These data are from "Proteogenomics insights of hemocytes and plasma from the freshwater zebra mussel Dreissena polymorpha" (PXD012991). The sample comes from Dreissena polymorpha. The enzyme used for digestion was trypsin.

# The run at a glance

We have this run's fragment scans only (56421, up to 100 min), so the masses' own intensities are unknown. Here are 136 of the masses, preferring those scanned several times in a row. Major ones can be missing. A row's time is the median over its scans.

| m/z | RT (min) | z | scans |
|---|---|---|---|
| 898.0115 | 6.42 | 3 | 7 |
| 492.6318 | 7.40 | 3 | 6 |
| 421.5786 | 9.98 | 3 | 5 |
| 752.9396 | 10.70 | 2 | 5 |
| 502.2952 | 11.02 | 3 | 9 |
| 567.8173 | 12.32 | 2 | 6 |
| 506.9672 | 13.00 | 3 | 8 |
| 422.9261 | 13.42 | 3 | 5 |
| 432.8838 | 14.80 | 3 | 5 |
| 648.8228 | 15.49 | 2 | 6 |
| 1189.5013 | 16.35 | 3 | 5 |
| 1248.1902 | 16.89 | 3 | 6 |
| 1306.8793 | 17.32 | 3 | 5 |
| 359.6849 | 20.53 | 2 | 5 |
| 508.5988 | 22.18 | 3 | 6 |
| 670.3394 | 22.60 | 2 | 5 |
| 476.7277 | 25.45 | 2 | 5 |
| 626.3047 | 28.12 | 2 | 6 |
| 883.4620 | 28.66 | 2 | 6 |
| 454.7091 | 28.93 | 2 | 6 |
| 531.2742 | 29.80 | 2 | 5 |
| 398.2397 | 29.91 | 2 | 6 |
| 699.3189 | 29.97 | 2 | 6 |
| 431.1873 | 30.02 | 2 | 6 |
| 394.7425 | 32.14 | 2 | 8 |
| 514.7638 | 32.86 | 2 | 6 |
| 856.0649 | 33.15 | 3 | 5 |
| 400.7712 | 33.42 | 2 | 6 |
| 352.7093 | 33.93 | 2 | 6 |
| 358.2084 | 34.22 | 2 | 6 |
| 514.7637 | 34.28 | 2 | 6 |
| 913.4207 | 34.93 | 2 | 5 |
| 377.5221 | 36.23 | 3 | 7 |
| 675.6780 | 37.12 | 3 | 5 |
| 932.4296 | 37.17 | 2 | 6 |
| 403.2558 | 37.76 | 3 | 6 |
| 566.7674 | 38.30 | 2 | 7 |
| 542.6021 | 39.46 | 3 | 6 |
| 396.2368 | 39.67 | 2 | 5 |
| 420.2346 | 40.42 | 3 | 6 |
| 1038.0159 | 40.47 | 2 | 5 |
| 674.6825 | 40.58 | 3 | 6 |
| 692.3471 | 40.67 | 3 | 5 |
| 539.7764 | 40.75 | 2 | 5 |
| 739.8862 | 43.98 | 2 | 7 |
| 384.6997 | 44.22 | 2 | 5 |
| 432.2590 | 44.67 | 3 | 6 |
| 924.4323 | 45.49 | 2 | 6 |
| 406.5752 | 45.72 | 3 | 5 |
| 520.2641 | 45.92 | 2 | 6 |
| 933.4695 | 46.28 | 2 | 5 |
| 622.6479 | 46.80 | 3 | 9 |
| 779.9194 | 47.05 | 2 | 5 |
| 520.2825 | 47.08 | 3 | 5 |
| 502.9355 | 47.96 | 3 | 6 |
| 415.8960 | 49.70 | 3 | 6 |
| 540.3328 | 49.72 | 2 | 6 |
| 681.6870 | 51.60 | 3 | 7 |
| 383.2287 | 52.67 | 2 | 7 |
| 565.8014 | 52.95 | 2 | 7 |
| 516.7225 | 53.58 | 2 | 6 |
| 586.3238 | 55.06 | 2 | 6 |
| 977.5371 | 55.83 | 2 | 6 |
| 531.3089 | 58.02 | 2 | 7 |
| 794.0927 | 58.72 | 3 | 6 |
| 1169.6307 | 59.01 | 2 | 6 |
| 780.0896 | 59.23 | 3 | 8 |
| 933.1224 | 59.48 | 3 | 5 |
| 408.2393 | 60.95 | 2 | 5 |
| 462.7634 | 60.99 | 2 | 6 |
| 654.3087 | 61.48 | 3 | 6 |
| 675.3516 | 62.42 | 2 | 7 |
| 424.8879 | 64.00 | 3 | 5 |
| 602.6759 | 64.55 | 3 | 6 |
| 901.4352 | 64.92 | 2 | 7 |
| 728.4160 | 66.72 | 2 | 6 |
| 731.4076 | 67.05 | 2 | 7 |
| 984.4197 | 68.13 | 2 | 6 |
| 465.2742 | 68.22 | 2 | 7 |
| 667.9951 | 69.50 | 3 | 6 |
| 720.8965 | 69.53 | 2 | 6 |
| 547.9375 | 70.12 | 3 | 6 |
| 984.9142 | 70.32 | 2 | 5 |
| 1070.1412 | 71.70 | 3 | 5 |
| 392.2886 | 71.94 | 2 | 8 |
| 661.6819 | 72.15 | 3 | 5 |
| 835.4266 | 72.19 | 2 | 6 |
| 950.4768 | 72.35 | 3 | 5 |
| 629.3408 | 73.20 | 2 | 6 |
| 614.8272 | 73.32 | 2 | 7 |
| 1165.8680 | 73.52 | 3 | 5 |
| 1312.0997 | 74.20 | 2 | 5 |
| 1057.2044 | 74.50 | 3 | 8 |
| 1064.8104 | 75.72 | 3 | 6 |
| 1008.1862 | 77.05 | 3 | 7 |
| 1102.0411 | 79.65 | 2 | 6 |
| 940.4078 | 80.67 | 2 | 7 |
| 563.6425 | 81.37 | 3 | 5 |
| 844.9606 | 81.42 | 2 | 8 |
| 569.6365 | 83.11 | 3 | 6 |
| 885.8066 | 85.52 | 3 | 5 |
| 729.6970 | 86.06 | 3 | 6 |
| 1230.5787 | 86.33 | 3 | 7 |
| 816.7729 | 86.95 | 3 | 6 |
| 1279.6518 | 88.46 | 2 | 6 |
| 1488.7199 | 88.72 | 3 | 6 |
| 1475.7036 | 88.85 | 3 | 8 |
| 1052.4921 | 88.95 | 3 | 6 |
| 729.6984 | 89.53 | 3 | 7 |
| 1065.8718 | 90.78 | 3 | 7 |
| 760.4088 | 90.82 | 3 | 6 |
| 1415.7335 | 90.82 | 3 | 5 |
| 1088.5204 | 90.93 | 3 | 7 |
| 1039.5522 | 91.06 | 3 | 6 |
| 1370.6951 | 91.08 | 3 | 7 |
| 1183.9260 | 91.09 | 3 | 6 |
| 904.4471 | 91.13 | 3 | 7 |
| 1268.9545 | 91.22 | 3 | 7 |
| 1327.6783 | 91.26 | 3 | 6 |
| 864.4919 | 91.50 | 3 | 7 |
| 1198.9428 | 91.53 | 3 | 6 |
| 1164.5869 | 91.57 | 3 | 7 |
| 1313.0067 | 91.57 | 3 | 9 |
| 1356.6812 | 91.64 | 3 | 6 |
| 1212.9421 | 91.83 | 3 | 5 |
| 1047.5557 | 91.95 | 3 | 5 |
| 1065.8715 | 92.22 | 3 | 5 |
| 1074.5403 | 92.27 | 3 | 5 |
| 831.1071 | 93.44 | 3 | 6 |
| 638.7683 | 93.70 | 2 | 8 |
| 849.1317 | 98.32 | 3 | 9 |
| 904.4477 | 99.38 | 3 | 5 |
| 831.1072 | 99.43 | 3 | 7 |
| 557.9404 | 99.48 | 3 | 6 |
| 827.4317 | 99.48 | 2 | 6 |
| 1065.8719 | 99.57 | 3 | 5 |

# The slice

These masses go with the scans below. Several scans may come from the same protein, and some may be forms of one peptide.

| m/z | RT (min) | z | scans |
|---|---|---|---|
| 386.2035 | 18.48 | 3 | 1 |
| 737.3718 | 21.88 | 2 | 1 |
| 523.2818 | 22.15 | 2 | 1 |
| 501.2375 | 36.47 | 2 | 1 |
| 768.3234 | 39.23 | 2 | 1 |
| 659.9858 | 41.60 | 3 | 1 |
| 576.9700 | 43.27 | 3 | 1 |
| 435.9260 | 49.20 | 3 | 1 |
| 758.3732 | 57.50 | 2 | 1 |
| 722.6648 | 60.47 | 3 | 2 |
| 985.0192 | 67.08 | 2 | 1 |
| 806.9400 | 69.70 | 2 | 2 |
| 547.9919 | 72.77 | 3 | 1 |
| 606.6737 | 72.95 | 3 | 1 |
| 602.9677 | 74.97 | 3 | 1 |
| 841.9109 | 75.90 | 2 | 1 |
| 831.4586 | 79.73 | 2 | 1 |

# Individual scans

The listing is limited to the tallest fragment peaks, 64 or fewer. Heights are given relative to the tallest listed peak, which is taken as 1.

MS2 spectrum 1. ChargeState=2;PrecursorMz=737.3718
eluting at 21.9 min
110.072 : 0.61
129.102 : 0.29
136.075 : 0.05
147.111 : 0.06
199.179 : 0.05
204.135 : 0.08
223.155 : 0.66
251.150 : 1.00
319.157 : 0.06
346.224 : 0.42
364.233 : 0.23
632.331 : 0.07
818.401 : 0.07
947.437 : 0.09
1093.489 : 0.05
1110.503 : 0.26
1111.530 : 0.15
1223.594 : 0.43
What each peak is:
147.111 y1 +K
204.135 y2 +G
319.157 y3 +D
632.331 y6 +ANK
818.401 y8 +AD
947.437 y9 +E
1110.503 y10 +Y
1223.594 y11 +I
251.150 b2 +HL
364.233 b3 +I
129.102 y1-H2O
1093.489 y10-NH3
346.224 b3-H2O
223.155 a2
110.072 immonium H
136.075 immonium Y
Peptide: HLIYEADANKDGK (confident, 99%)

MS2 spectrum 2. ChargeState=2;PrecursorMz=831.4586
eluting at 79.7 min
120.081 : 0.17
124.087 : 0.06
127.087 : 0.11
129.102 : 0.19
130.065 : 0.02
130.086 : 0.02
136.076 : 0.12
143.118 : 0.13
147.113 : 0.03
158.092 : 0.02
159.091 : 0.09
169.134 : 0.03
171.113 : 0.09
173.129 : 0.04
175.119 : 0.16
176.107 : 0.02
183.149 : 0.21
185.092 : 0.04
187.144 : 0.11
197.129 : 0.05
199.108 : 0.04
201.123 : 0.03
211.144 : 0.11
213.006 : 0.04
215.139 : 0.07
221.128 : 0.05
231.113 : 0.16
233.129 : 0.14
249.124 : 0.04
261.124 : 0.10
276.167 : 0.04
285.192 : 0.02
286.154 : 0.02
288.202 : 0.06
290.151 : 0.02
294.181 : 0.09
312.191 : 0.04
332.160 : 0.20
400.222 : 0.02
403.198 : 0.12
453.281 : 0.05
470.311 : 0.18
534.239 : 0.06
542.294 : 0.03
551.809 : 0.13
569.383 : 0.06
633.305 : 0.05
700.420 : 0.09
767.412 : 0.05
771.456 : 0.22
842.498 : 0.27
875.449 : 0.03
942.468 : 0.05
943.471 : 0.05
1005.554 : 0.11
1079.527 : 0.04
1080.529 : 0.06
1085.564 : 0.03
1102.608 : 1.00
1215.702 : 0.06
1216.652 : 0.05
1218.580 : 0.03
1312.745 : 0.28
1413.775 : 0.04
What each peak is:
175.119 y1 +R
470.311 y4 +PVV
569.383 y5 +V
700.420 y6 +M
771.456 y7 +A
842.498 y8 +A
1005.554 y9 +Y
1102.608 y10 +P
551.809 y10++
1215.702 y11 +L
1312.745 y12 +P
249.124 b2 +FT
158.092 y1-NH3
453.281 y4-NH3
231.113 b2-H2O
332.160 b3-H2O
542.294 b5-H2O
221.128 a2
169.134 internal VP-CO
171.113 internal TP-CO
183.149 internal PL-CO
197.129 internal VP
199.108 internal TP
211.144 internal PL
233.129 internal PY-CO
261.124 internal PY
294.181 internal TPL-H2O
312.191 internal TPL
403.198 internal PYAA
534.239 internal PYAAM
633.305 internal PYAAMV
120.081 immonium F
136.076 immonium Y
Peptide: FTTPLPYAAMVPVVR (confident, 99%)

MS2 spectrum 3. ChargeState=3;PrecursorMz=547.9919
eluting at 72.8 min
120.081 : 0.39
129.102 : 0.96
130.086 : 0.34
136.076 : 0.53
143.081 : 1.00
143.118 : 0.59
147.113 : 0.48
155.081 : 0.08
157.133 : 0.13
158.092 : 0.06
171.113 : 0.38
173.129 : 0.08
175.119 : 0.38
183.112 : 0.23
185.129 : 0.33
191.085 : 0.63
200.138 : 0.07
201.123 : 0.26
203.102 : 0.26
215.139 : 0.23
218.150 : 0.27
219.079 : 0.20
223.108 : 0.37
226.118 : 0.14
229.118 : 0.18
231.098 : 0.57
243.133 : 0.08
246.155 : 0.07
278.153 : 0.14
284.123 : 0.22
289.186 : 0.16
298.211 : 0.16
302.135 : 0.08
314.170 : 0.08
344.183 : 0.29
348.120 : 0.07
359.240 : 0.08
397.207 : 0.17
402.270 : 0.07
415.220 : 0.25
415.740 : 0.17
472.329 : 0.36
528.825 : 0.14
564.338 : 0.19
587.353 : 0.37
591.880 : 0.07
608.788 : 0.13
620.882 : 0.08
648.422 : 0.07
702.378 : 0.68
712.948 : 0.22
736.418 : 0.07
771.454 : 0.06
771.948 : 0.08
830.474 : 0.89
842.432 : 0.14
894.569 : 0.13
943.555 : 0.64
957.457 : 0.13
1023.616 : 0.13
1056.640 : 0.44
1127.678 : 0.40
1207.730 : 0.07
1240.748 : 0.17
What each peak is:
175.119 y1 +R
246.155 y2 +A
359.240 y3 +L
472.329 y4 +I
587.353 y5 +D
702.378 y6 +D
830.474 y7 +K
415.740 y7++
943.555 y8 +I
1056.640 y9 +L
528.825 y9++
1127.678 y10 +A
564.338 y10++
1240.748 y11 +L
620.882 y11++
771.454 y14++ +ATE
171.113 b2 +VA
158.092 y1-NH3
143.118 a2
284.123 internal ATE-H2O
298.211 internal LAL
302.135 internal ATE
314.170 internal ELA
344.183 internal TEL
415.220 internal ATEL
Peptide: VATELALIKDDILAR selected as M+1 (confident, 99%)

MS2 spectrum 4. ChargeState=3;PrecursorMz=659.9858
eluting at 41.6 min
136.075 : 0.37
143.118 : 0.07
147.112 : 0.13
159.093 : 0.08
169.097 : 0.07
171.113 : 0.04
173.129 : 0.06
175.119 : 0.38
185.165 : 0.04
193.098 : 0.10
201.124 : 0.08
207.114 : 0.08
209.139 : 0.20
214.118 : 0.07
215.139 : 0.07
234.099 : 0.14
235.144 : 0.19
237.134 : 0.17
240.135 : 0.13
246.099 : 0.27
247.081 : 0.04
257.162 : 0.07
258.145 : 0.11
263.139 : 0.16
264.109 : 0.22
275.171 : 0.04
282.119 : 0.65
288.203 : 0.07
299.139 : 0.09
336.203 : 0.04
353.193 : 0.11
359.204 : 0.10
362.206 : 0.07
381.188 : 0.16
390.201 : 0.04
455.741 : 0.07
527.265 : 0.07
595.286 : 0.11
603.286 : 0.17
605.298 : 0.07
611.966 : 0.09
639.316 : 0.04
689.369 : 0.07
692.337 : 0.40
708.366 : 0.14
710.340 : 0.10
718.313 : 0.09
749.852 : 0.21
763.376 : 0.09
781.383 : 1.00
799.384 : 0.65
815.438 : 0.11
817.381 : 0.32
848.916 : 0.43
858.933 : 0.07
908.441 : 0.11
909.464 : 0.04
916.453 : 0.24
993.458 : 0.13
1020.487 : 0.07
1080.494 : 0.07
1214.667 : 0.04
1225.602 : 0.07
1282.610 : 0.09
What each peak is:
175.119 y1 +R
781.383 y7
993.458 y9 +PD
692.337 y12++ +SFR
749.852 y13++ +D
799.384 y14++ +V
848.916 y15++ +V
611.966 y16+++ +H
282.119 b3 +GSH
381.188 b4 +V
595.286 b6 +VD
763.376 y7-H2O
908.441 y16-H2O++
264.109 b3-H2O
353.193 a4
209.139 internal HV-CO
237.134 internal HV
336.203 internal HVV
Peptide: GSHVVDSFRPDPTSSSFR (fairly confident, 90%)

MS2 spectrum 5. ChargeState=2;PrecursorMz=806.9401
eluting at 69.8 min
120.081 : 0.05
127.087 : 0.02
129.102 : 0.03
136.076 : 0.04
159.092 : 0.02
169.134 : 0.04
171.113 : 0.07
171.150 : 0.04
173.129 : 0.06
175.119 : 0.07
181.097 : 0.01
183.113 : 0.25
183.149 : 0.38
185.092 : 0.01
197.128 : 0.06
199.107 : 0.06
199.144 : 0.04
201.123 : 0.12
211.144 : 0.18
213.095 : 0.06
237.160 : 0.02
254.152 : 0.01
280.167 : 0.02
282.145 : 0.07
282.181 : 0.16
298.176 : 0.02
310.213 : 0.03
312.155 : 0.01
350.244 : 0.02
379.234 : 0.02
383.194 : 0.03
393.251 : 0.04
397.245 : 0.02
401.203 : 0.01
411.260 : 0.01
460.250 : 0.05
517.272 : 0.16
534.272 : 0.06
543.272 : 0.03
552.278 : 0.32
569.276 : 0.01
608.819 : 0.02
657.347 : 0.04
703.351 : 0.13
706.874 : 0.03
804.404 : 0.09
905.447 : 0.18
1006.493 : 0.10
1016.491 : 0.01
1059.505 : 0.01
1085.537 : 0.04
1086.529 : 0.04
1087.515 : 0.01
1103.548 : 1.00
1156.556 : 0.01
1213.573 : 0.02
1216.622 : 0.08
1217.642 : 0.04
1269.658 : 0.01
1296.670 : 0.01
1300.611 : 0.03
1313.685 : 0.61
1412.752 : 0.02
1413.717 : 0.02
What each peak is:
175.119 y1 +R
460.250 y4 +PST
517.272 y5 +G
703.351 y6 +W
804.404 y7 +T
905.447 y8 +T
1006.493 y9 +T
1103.548 y10 +P
552.278 y10++
1216.622 y11 +L
608.819 y11++
1313.685 y12 +P
657.347 y12++
1412.752 y13 +V
706.874 y13++
201.123 b2 +VT
397.245 b4 +VP
1085.537 y10-H2O
1086.529 y10-NH3
543.272 y10-H2O++
1296.670 y12-NH3
183.113 b2-H2O
282.181 b3-H2O
379.234 b4-H2O
173.129 a2
169.134 internal VP-CO
171.113 internal PT-CO
181.097 internal PT-H2O
183.149 internal PL-CO
185.092 internal PS
197.128 internal VP
199.107 internal PT
211.144 internal PL
280.167 internal TVP-H2O
298.176 internal TVP
310.213 internal VPL
401.203 internal PTTT
411.260 internal TVPL
159.092 immonium W
Peptide: VTVPLPTTTWGPSTR (confident, 99%)

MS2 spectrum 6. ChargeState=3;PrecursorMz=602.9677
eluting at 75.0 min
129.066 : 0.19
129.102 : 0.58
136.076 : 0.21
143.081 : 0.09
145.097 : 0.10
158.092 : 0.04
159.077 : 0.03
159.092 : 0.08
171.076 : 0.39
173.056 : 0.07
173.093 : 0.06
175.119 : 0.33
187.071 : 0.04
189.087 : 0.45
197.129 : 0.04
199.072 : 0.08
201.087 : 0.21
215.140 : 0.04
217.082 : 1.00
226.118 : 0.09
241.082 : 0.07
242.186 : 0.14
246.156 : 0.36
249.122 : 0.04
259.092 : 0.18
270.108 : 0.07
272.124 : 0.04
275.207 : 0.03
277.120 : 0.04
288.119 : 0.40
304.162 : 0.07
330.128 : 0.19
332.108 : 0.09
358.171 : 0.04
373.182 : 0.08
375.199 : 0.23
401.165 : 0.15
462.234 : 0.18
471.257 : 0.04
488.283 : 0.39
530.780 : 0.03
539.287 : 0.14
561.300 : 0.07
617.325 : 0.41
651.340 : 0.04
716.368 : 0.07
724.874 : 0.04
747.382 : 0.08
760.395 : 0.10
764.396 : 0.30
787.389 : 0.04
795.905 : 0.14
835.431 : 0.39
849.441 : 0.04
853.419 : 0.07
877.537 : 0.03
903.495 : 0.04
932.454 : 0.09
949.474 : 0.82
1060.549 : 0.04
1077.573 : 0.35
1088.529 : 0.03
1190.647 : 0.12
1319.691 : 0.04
What each peak is:
175.119 y1 +R
304.162 y2 +E
375.199 y3 +A
488.283 y4 +L
617.325 y5 +E
764.396 y6 +F
835.431 y7 +A
949.474 y8 +N
1077.573 y9 +K
539.287 y9++
1190.647 y10 +L
1319.691 y11 +E
724.874 y12++ +E
760.395 y13++ +A
795.905 y14++ +A
853.419 y15++ +D
217.082 b2 +TD
288.119 b3 +A
158.092 y1-NH3
358.171 y3-NH3
471.257 y4-NH3
932.454 y8-NH3
1060.549 y9-NH3
530.780 y9-NH3++
651.340 y11-H2O++
787.389 y14-NH3++
199.072 b2-H2O
270.108 b3-H2O
189.087 a2
143.081 internal AA
159.077 internal DA-CO
173.093 internal AE-CO
187.071 internal DA
201.087 internal AE
241.082 internal EE-H2O
242.186 internal LK
249.122 internal FE-CO
259.092 internal EE
272.124 internal AAE
277.120 internal FE
330.128 internal AEE
401.165 internal AAEE
Peptide: TDAAEELKNAFELAER (confident, 99%)

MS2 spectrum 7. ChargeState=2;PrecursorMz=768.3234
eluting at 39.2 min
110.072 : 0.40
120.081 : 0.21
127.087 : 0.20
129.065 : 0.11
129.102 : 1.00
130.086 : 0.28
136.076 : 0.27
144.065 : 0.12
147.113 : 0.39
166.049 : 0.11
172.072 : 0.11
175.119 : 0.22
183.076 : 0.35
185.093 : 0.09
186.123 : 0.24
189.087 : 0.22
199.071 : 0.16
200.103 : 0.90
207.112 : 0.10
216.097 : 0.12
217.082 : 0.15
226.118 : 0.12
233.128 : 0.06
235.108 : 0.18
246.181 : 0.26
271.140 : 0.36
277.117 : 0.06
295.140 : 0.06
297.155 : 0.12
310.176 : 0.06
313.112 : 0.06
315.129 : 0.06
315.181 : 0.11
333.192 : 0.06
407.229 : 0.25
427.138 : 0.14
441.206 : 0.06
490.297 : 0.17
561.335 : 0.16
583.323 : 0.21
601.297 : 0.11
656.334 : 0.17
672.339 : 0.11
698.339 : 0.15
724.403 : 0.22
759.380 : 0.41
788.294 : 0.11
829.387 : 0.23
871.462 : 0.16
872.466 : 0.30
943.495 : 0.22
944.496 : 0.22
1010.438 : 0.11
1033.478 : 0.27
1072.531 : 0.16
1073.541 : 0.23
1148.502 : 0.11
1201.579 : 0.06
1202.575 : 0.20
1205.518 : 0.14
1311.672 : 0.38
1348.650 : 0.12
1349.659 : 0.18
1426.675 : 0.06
What each peak is:
147.113 y1 +K
246.181 y2 +V
583.323 y5 +HAE
829.387 y7 +MD
1033.478 y9 +GF
1148.502 y10 +D
1205.518 y11 +G
217.082 b2 +DT
129.102 y1-H2O
130.086 y1-NH3
199.071 b2-H2O
313.112 b3-H2O
189.087 a2
110.072 immonium H
120.081 immonium F
Peptide: DTNGDGFMDHAEVK (confident, 99%)

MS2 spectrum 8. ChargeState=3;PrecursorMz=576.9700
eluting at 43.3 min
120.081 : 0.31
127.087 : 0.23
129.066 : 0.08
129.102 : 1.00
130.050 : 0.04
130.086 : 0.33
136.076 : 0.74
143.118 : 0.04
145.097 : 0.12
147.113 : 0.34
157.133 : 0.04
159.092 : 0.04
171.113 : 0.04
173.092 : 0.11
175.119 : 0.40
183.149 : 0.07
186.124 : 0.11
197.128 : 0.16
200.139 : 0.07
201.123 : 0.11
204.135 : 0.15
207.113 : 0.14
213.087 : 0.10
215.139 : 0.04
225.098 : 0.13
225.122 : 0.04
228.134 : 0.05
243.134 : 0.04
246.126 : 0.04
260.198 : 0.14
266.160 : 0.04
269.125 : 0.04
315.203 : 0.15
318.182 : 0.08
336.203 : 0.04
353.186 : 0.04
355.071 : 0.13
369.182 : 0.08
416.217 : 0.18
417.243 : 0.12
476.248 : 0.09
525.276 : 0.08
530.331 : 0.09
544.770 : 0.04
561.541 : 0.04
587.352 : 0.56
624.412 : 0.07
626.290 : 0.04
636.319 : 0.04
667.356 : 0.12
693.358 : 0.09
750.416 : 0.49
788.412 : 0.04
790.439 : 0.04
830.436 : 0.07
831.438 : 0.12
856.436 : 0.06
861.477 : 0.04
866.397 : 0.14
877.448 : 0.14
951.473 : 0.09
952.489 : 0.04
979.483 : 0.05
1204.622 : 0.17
What each peak is:
175.119 y1 +R
417.243 y3 +IE
530.331 y4 +I
587.352 y5 +G
750.416 y6 +Y
1204.622 y10
173.092 b2 +AT
525.276 b5 +SHK
369.182 b7++ +PD
866.397 b8 +E
979.483 b9 +I
145.097 a2
136.076 immonium Y
Peptide: ATSHKPDEIYGIIER (confident, 99%)

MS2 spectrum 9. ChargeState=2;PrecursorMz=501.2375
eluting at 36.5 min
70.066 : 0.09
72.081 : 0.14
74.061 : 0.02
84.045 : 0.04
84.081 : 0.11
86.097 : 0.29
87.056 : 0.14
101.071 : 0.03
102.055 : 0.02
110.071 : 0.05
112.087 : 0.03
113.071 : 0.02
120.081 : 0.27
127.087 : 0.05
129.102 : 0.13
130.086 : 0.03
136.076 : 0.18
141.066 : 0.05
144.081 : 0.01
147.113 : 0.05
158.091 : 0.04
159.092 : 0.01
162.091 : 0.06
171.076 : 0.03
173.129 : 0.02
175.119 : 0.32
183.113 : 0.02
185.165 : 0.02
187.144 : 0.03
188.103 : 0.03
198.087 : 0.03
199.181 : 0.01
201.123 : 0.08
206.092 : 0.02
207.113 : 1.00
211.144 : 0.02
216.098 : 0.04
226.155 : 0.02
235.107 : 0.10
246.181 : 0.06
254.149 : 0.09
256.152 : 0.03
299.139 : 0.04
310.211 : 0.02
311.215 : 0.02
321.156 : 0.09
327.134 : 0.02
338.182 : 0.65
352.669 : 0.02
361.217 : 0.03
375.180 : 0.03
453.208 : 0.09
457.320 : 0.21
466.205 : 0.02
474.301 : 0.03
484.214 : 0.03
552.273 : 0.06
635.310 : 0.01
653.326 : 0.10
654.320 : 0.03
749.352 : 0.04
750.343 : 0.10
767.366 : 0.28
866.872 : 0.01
What each peak is:
175.119 y1 +R
338.182 y2 +Y
453.208 y3 +D
552.273 y4 +V
653.326 y5 +T
767.366 y6 +N
235.107 b2 +SF
158.091 y1-NH3
635.310 y5-H2O
749.352 y6-H2O
750.343 y6-NH3
375.180 y6-H2O++
207.113 a2
321.156 a3
173.129 internal TV-CO
183.113 internal TV-H2O
188.103 internal NT-CO
198.087 internal NT-H2O
201.123 internal TV
216.098 internal NT
72.081 immonium V
74.061 immonium T
87.056 immonium N
112.087 immonium R-NH3
120.081 immonium F
136.076 immonium Y
Peptide: SFNTVDYR (confident, 99%)

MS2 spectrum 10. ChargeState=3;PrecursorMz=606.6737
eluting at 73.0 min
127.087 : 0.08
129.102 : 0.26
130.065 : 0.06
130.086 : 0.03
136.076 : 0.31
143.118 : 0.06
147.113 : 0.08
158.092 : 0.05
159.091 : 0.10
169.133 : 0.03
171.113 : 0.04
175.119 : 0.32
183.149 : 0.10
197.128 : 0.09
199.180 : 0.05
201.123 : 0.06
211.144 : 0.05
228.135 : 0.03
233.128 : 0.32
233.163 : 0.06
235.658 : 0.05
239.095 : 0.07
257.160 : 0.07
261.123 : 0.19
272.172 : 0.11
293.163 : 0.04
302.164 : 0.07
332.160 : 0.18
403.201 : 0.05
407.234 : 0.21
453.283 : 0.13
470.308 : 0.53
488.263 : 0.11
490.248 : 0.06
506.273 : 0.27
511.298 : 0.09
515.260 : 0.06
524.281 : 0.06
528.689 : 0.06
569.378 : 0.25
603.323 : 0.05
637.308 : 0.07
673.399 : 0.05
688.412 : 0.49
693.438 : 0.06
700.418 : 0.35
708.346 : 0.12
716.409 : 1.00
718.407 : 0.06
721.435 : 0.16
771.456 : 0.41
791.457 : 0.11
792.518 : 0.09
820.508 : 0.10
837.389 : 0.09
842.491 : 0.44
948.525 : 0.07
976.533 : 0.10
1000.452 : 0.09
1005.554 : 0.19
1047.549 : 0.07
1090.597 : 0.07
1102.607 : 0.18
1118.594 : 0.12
Compared with scan 2, the neutral mass is about 156.10 Da heavier. Recurring here: that scan's y1, y4, y5, y6, y7, y8, y9 and y10.
What each peak is:
175.119 y1 +R
470.308 y4 +PVV
235.658 y4++
569.378 y5 +V
700.418 y6 +M
771.456 y7 +A
842.491 y8 +A
1005.554 y9 +Y
1102.607 y10 +P
506.273 b4
603.323 b5 +P
302.164 b5++
716.409 b6 +L
407.234 b7++ +P
976.533 b8 +Y
1047.549 b9 +A
524.281 b9++
1118.594 b10 +A
158.092 y1-NH3
257.160 y2-NH3
453.283 y4-NH3
488.263 b4-H2O
293.163 b5-H2O++
688.412 a6
948.525 a8
1090.597 a10
169.133 internal VP-CO
183.149 internal PL-CO
197.128 internal VP
211.144 internal PL
233.128 internal PY-CO
261.123 internal PY
332.160 internal PYA
136.076 immonium Y
Peptide: RFTTPLPYAAMVPVVR (confident, 99%)

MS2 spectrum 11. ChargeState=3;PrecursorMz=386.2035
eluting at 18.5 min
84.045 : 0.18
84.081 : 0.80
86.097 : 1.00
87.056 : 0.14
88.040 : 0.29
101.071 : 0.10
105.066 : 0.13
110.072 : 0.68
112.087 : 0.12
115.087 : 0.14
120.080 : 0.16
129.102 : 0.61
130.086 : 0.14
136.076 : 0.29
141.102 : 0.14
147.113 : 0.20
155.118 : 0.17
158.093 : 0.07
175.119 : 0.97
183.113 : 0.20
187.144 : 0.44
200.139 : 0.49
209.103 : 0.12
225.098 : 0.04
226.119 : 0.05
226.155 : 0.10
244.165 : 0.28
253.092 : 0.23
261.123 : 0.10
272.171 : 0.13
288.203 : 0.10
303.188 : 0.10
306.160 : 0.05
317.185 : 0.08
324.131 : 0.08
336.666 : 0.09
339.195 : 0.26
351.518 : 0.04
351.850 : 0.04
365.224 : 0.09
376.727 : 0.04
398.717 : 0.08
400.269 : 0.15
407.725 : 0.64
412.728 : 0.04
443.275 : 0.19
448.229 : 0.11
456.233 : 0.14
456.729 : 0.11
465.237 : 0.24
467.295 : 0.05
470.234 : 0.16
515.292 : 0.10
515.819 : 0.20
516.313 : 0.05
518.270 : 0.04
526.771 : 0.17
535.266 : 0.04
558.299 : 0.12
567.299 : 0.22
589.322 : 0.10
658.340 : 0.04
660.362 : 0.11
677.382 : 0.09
What each peak is:
175.119 y1 +R
677.382 y6
339.195 y6++
407.725 y7++ +H
465.237 y8++ +D
158.093 y1-NH3
589.322 y5-NH3
660.362 y6-NH3
456.233 y8-H2O++
456.729 y8-NH3++
87.056 a1
200.139 a2
209.103 internal HA
225.098 internal DH-CO
253.092 internal DH
324.131 internal DHA
86.097 immonium L/I
88.040 immonium D
110.072 immonium H
112.087 immonium R-NH3
120.080 immonium F
Peptide: NIDHAAFGRR (leaning, 70%); alternatively anything else (doubtful, 30%)

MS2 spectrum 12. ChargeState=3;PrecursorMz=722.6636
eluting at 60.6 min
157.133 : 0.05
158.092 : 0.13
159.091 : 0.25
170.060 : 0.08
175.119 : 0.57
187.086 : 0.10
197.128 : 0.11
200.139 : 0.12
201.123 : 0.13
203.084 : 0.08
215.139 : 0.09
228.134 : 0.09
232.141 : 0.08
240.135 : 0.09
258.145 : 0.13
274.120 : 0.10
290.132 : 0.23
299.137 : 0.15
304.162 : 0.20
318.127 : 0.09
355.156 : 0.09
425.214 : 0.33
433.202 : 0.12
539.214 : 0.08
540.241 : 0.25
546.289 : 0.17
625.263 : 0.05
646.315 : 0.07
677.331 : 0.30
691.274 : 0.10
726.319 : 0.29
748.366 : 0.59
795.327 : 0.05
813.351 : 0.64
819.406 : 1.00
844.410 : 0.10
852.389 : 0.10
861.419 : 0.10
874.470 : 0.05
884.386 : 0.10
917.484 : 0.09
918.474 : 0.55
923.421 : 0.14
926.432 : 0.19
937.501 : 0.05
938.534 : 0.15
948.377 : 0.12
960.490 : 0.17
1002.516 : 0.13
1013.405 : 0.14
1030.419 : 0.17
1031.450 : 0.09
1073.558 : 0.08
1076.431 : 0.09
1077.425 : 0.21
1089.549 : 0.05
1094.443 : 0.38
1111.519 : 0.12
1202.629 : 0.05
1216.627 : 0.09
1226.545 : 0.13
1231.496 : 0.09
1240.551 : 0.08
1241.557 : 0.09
What each peak is:
175.119 y1 +R
425.214 y3 +SY
540.241 y4 +D
726.319 y5 +W
813.351 y6 +S
926.432 y7 +L
1111.519 y10 +GGA
1226.545 y11 +D
318.127 b2 +MW
1240.551 b11
158.092 y1-NH3
290.132 a2
159.091 immonium W
1241.557 b11 iso1
Peptide: MWKDHELDGGALSWDSYR (confident, 98%)

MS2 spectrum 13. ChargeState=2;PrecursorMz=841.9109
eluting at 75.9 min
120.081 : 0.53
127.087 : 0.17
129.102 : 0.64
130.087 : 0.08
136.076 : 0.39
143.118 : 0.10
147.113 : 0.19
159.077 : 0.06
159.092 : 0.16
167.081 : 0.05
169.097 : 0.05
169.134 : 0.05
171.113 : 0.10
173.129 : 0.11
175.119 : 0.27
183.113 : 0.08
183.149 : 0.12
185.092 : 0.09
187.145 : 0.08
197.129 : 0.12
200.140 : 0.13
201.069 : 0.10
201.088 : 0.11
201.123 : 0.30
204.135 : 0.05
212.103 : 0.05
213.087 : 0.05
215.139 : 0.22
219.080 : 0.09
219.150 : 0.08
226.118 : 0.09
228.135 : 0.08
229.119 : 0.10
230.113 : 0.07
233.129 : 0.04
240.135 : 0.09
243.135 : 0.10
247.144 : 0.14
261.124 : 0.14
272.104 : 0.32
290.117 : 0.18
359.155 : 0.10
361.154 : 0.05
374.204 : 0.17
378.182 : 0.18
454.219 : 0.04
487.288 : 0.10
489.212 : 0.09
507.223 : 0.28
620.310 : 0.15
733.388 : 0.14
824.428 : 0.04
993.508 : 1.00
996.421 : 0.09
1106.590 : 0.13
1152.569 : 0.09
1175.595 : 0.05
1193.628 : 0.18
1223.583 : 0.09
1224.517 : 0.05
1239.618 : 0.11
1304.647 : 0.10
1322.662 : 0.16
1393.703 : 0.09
What each peak is:
147.113 y1 +K
378.182 y3 +C(cam)A
507.223 y4 +E
620.310 y5 +I
733.388 y6 +L
993.508 y8 +PY
1106.590 y9 +L
1193.628 y10 +S
1322.662 y11 +E
1393.703 y12 +A
219.080 b2 +MS
290.117 b3 +A
361.154 b4 +A
129.102 y1-H2O
130.087 y1-NH3
200.140 y2-H2O
201.123 y2-NH3
489.212 y4-H2O
1304.647 y11-H2O
201.069 b2-H2O
272.104 b3-H2O
159.077 internal SA
201.088 internal AE
212.103 internal SAA-H2O
215.139 internal IE-CO
230.113 internal SAA
233.129 internal PY-CO
243.135 internal IE
261.124 internal PY
359.155 internal SAAE
487.288 internal LPYL
136.076 immonium Y
Peptide: MSAAESLPYLIEC(cam)AK (confident, 99%)

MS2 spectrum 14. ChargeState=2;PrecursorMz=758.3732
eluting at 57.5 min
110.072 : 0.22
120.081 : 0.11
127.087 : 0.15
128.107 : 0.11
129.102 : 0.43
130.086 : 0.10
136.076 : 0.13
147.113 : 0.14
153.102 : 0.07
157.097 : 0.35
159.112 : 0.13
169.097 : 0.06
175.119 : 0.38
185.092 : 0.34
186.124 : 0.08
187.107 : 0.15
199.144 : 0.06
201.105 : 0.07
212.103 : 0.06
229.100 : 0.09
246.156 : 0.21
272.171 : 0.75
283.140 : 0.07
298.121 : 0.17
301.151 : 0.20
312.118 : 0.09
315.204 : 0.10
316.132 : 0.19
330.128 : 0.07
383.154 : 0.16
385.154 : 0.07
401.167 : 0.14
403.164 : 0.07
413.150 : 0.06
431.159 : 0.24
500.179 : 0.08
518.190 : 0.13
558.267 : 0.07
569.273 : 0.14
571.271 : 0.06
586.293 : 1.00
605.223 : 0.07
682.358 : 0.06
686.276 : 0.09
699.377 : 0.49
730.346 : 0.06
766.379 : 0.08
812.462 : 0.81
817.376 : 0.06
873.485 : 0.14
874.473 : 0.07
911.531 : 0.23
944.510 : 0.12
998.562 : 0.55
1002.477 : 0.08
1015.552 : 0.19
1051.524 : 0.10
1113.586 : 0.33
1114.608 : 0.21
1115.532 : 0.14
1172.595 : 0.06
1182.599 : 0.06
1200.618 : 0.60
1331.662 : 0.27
What each peak is:
175.119 y1 +R
246.156 y2 +A
586.293 y5 +PNE
699.377 y6 +L
812.462 y7 +L
911.531 y8 +V
998.562 y9 +S
1113.586 y10 +D
1200.618 y11 +S
1331.662 y12 +M
185.092 b2 +SP
316.132 b3 +M
403.164 b4 +S
518.190 b5 +D
605.223 b6 +S
817.376 b8 +VL
1182.599 y11-H2O
298.121 b3-H2O
385.154 b4-H2O
500.179 b5-H2O
686.276 b7-H2O
157.097 a2
159.112 internal SV-CO
169.097 internal SV-H2O
187.107 internal SV
201.105 internal PM-CO
212.103 internal PN
229.100 internal PM
431.159 internal PMSD
Peptide: SPMSDSVLLPNEAR (fairly confident, 90%)

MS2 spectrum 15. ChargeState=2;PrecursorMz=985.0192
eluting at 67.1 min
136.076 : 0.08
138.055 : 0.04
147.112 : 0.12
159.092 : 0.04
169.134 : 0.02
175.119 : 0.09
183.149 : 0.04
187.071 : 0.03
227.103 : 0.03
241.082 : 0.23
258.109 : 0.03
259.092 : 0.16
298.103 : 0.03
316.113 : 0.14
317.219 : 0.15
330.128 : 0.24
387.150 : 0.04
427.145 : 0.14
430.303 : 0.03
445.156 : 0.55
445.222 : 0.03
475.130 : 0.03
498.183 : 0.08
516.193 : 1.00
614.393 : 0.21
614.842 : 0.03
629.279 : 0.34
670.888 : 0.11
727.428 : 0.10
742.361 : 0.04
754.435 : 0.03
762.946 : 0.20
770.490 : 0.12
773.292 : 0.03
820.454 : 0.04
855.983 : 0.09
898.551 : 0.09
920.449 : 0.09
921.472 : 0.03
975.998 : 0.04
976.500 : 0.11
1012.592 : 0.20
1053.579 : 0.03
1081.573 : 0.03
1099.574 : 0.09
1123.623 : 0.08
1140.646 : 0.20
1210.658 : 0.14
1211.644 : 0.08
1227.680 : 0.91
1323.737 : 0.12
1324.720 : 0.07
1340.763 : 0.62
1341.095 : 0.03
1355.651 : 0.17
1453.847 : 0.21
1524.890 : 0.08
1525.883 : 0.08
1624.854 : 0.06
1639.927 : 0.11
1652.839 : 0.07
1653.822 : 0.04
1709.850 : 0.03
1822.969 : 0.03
What each peak is:
147.112 y1 +K
317.219 y3 +GL
430.303 y4 +I
614.393 y6 +PS
770.490 y7 +R
898.551 y8 +Q
1012.592 y9 +N
1140.646 y10 +Q
1227.680 y11 +S
1340.763 y12 +L
670.888 y12++
1453.847 y13 +L
727.428 y13++
1524.890 y14 +A
762.946 y14++
1639.927 y15 +D
820.454 y15++
855.983 y16++ +A
259.092 b2 +(ac)-SE
330.128 b3 +A
445.156 b4 +D
516.193 b5 +A
629.279 b6 +L
742.361 b7 +L
1355.651 b12
1652.839 b15 +PSI
1709.850 b16 +G
1123.623 y10-NH3
1210.658 y11-NH3
1323.737 y12-NH3
754.435 y14-NH3++
1822.969 y17-NH3
241.082 b2-H2O
427.145 b4-H2O
498.183 b5-H2O
976.500 parent-NH3++
187.071 internal AD
258.109 internal ADA
298.103 internal EAD-H2O
316.113 internal EAD
387.150 internal EADA
1525.883 y14 iso1
Peptide: (ac)-SEADALLSQNQRPSIGLK (confident, 99%)

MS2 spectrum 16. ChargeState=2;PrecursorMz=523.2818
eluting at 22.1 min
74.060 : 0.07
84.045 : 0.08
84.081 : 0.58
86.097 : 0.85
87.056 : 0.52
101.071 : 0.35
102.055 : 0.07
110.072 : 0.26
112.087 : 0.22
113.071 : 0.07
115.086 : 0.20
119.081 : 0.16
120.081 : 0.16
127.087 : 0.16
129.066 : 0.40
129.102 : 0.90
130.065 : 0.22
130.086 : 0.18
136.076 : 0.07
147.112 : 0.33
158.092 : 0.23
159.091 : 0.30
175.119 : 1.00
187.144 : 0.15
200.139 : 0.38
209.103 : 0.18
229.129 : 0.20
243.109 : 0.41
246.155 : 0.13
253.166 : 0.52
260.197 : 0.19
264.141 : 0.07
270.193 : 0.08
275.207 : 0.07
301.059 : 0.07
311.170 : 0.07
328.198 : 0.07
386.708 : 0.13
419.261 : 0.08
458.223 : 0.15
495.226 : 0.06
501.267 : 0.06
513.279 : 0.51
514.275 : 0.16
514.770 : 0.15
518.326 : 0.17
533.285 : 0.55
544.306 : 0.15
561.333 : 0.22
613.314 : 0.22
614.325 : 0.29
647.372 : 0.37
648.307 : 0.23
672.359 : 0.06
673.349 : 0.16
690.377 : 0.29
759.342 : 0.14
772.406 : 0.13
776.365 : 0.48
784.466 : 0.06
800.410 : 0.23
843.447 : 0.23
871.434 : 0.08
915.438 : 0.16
What each peak is:
175.119 y1 +R
246.155 y2 +A
533.285 y4 +TW
648.307 y5 +D
776.365 y6 +Q
270.193 b2 +LR
513.279 b4 +QD
614.325 b5 +T
800.410 b6 +W
871.434 b7 +A
158.092 y1-NH3
229.129 y2-NH3
759.342 y6-NH3
915.438 y7-NH3
458.223 y7-NH3++
253.166 b2-NH3
772.406 a6
843.447 a7
514.275 parent-H2O++
514.770 parent-NH3++
74.060 immonium T
84.045 immonium Q-NH3
86.097 immonium L/I
101.071 immonium Q
112.087 immonium R-NH3
159.091 immonium W
Peptide: LRQDTWAR (confident, 99%)

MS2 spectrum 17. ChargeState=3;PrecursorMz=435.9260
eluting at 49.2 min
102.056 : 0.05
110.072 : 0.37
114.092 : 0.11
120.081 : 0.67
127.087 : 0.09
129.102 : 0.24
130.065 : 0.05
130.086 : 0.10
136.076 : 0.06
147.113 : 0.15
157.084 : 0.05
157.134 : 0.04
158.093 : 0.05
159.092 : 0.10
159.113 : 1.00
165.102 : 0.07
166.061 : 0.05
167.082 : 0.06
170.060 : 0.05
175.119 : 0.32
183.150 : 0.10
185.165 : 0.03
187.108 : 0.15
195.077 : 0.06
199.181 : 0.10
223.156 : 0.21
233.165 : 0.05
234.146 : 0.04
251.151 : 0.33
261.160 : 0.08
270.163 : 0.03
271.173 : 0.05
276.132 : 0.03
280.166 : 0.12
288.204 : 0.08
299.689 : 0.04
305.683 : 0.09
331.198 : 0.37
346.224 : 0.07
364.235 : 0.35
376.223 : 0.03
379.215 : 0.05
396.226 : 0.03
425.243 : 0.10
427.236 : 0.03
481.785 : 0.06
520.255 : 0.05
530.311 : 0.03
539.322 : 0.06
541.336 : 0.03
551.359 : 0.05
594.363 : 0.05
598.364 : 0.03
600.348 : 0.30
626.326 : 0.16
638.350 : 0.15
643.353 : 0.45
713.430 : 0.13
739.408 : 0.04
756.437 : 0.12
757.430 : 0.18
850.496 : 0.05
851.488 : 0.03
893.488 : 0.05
What each peak is:
175.119 y1 +R
643.353 y5
756.437 y6 +L
893.488 y7 +H
187.108 b2 +SV
158.093 y1-NH3
626.326 y5-NH3
739.408 y6-NH3
159.113 a2
364.235 internal LIH
102.056 immonium E
110.072 immonium H
Peptide: SVLIHLPEK(carb)AR (fairly confident, 90%)

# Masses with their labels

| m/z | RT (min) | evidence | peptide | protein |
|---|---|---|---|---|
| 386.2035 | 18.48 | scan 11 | NIDHAAFGRR (uncertain) | Uncharacterized protein (A0A9D4QW14), if the peptide is right |
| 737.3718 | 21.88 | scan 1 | HLIYEADANKDGK | Reticulocalbin-3 (A0A9D4M4L9) |
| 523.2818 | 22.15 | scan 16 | LRQDTWAR | Reelin (A0A9D4RW06) |
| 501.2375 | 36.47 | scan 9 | SFNTVDYR | Reelin (A0A9D4RW06) |
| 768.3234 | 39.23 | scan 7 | DTNGDGFMDHAEVK | Reticulocalbin-3 (A0A9D4M4L9) |
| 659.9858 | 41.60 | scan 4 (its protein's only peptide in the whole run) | GSHVVDSFRPDPTSSSFR | Uncharacterized protein (A0A9D4FBW9) (rests on one peptide) |
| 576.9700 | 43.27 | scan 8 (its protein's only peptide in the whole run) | ATSHKPDEIYGIIER | mRNA m(6)A methyltransferase (A0A9D3Z6G5) (rests on one peptide) |
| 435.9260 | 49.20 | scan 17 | SVLIHLPEK(carb)AR | Reelin (A0A9D4RW06) |
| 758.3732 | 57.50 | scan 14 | SPMSDSVLLPNEAR | Reelin (A0A9D4RW06) |
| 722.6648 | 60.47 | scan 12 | MWKDHELDGGALSWDSYR | Reticulocalbin-3 (A0A9D4M4L9) |
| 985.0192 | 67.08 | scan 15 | (ac)-SEADALLSQNQRPSIGLK | Uncharacterized protein (A0A9D4QW14) |
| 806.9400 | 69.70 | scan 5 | VTVPLPTTTWGPSTR | Reelin (A0A9D4RW06) |
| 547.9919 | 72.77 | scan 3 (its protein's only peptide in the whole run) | VATELALIKDDILAR selected as M+1 | Uncharacterized protein (A0A9D4FBW9) (rests on one peptide) |
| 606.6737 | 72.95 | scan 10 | RFTTPLPYAAMVPVVR | Reelin (A0A9D4RW06) |
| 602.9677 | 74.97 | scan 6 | TDAAEELKNAFELAER | Programmed cell death protein 10 dimerisation domain-containing protein (A0A9D4G1A0) |
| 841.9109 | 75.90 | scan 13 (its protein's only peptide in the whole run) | MSAAESLPYLIEC(cam)AK | Uncharacterized protein (A0A9D4G6D8) (rests on one peptide) |
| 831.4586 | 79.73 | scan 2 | FTTPLPYAAMVPVVR | Reelin (A0A9D4RW06) |

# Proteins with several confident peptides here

- Scans 1, 7 and 12: 3 peptides of Reticulocalbin-3 (DPMN_033886, A0A9D4M4L9). These scans cover residues 115-132, 240-253 and 270-282 of its 313 residues.
- Scans 2, 5, 9, 10, 14, 16 and 17: 7 peptides of Reelin (DPMN_004902, A0A9D4RW06). These scans cover residues 296-306, 750-765, 926-947, 1107-1121 and 1124-1131 of its 1178 residues.
- Scans 3 and 4: 2 peptides of Uncharacterized protein (DPMN_148529, A0A9D4FBW9). These scans cover residues 105-119 and 328-345 of its 404 residues.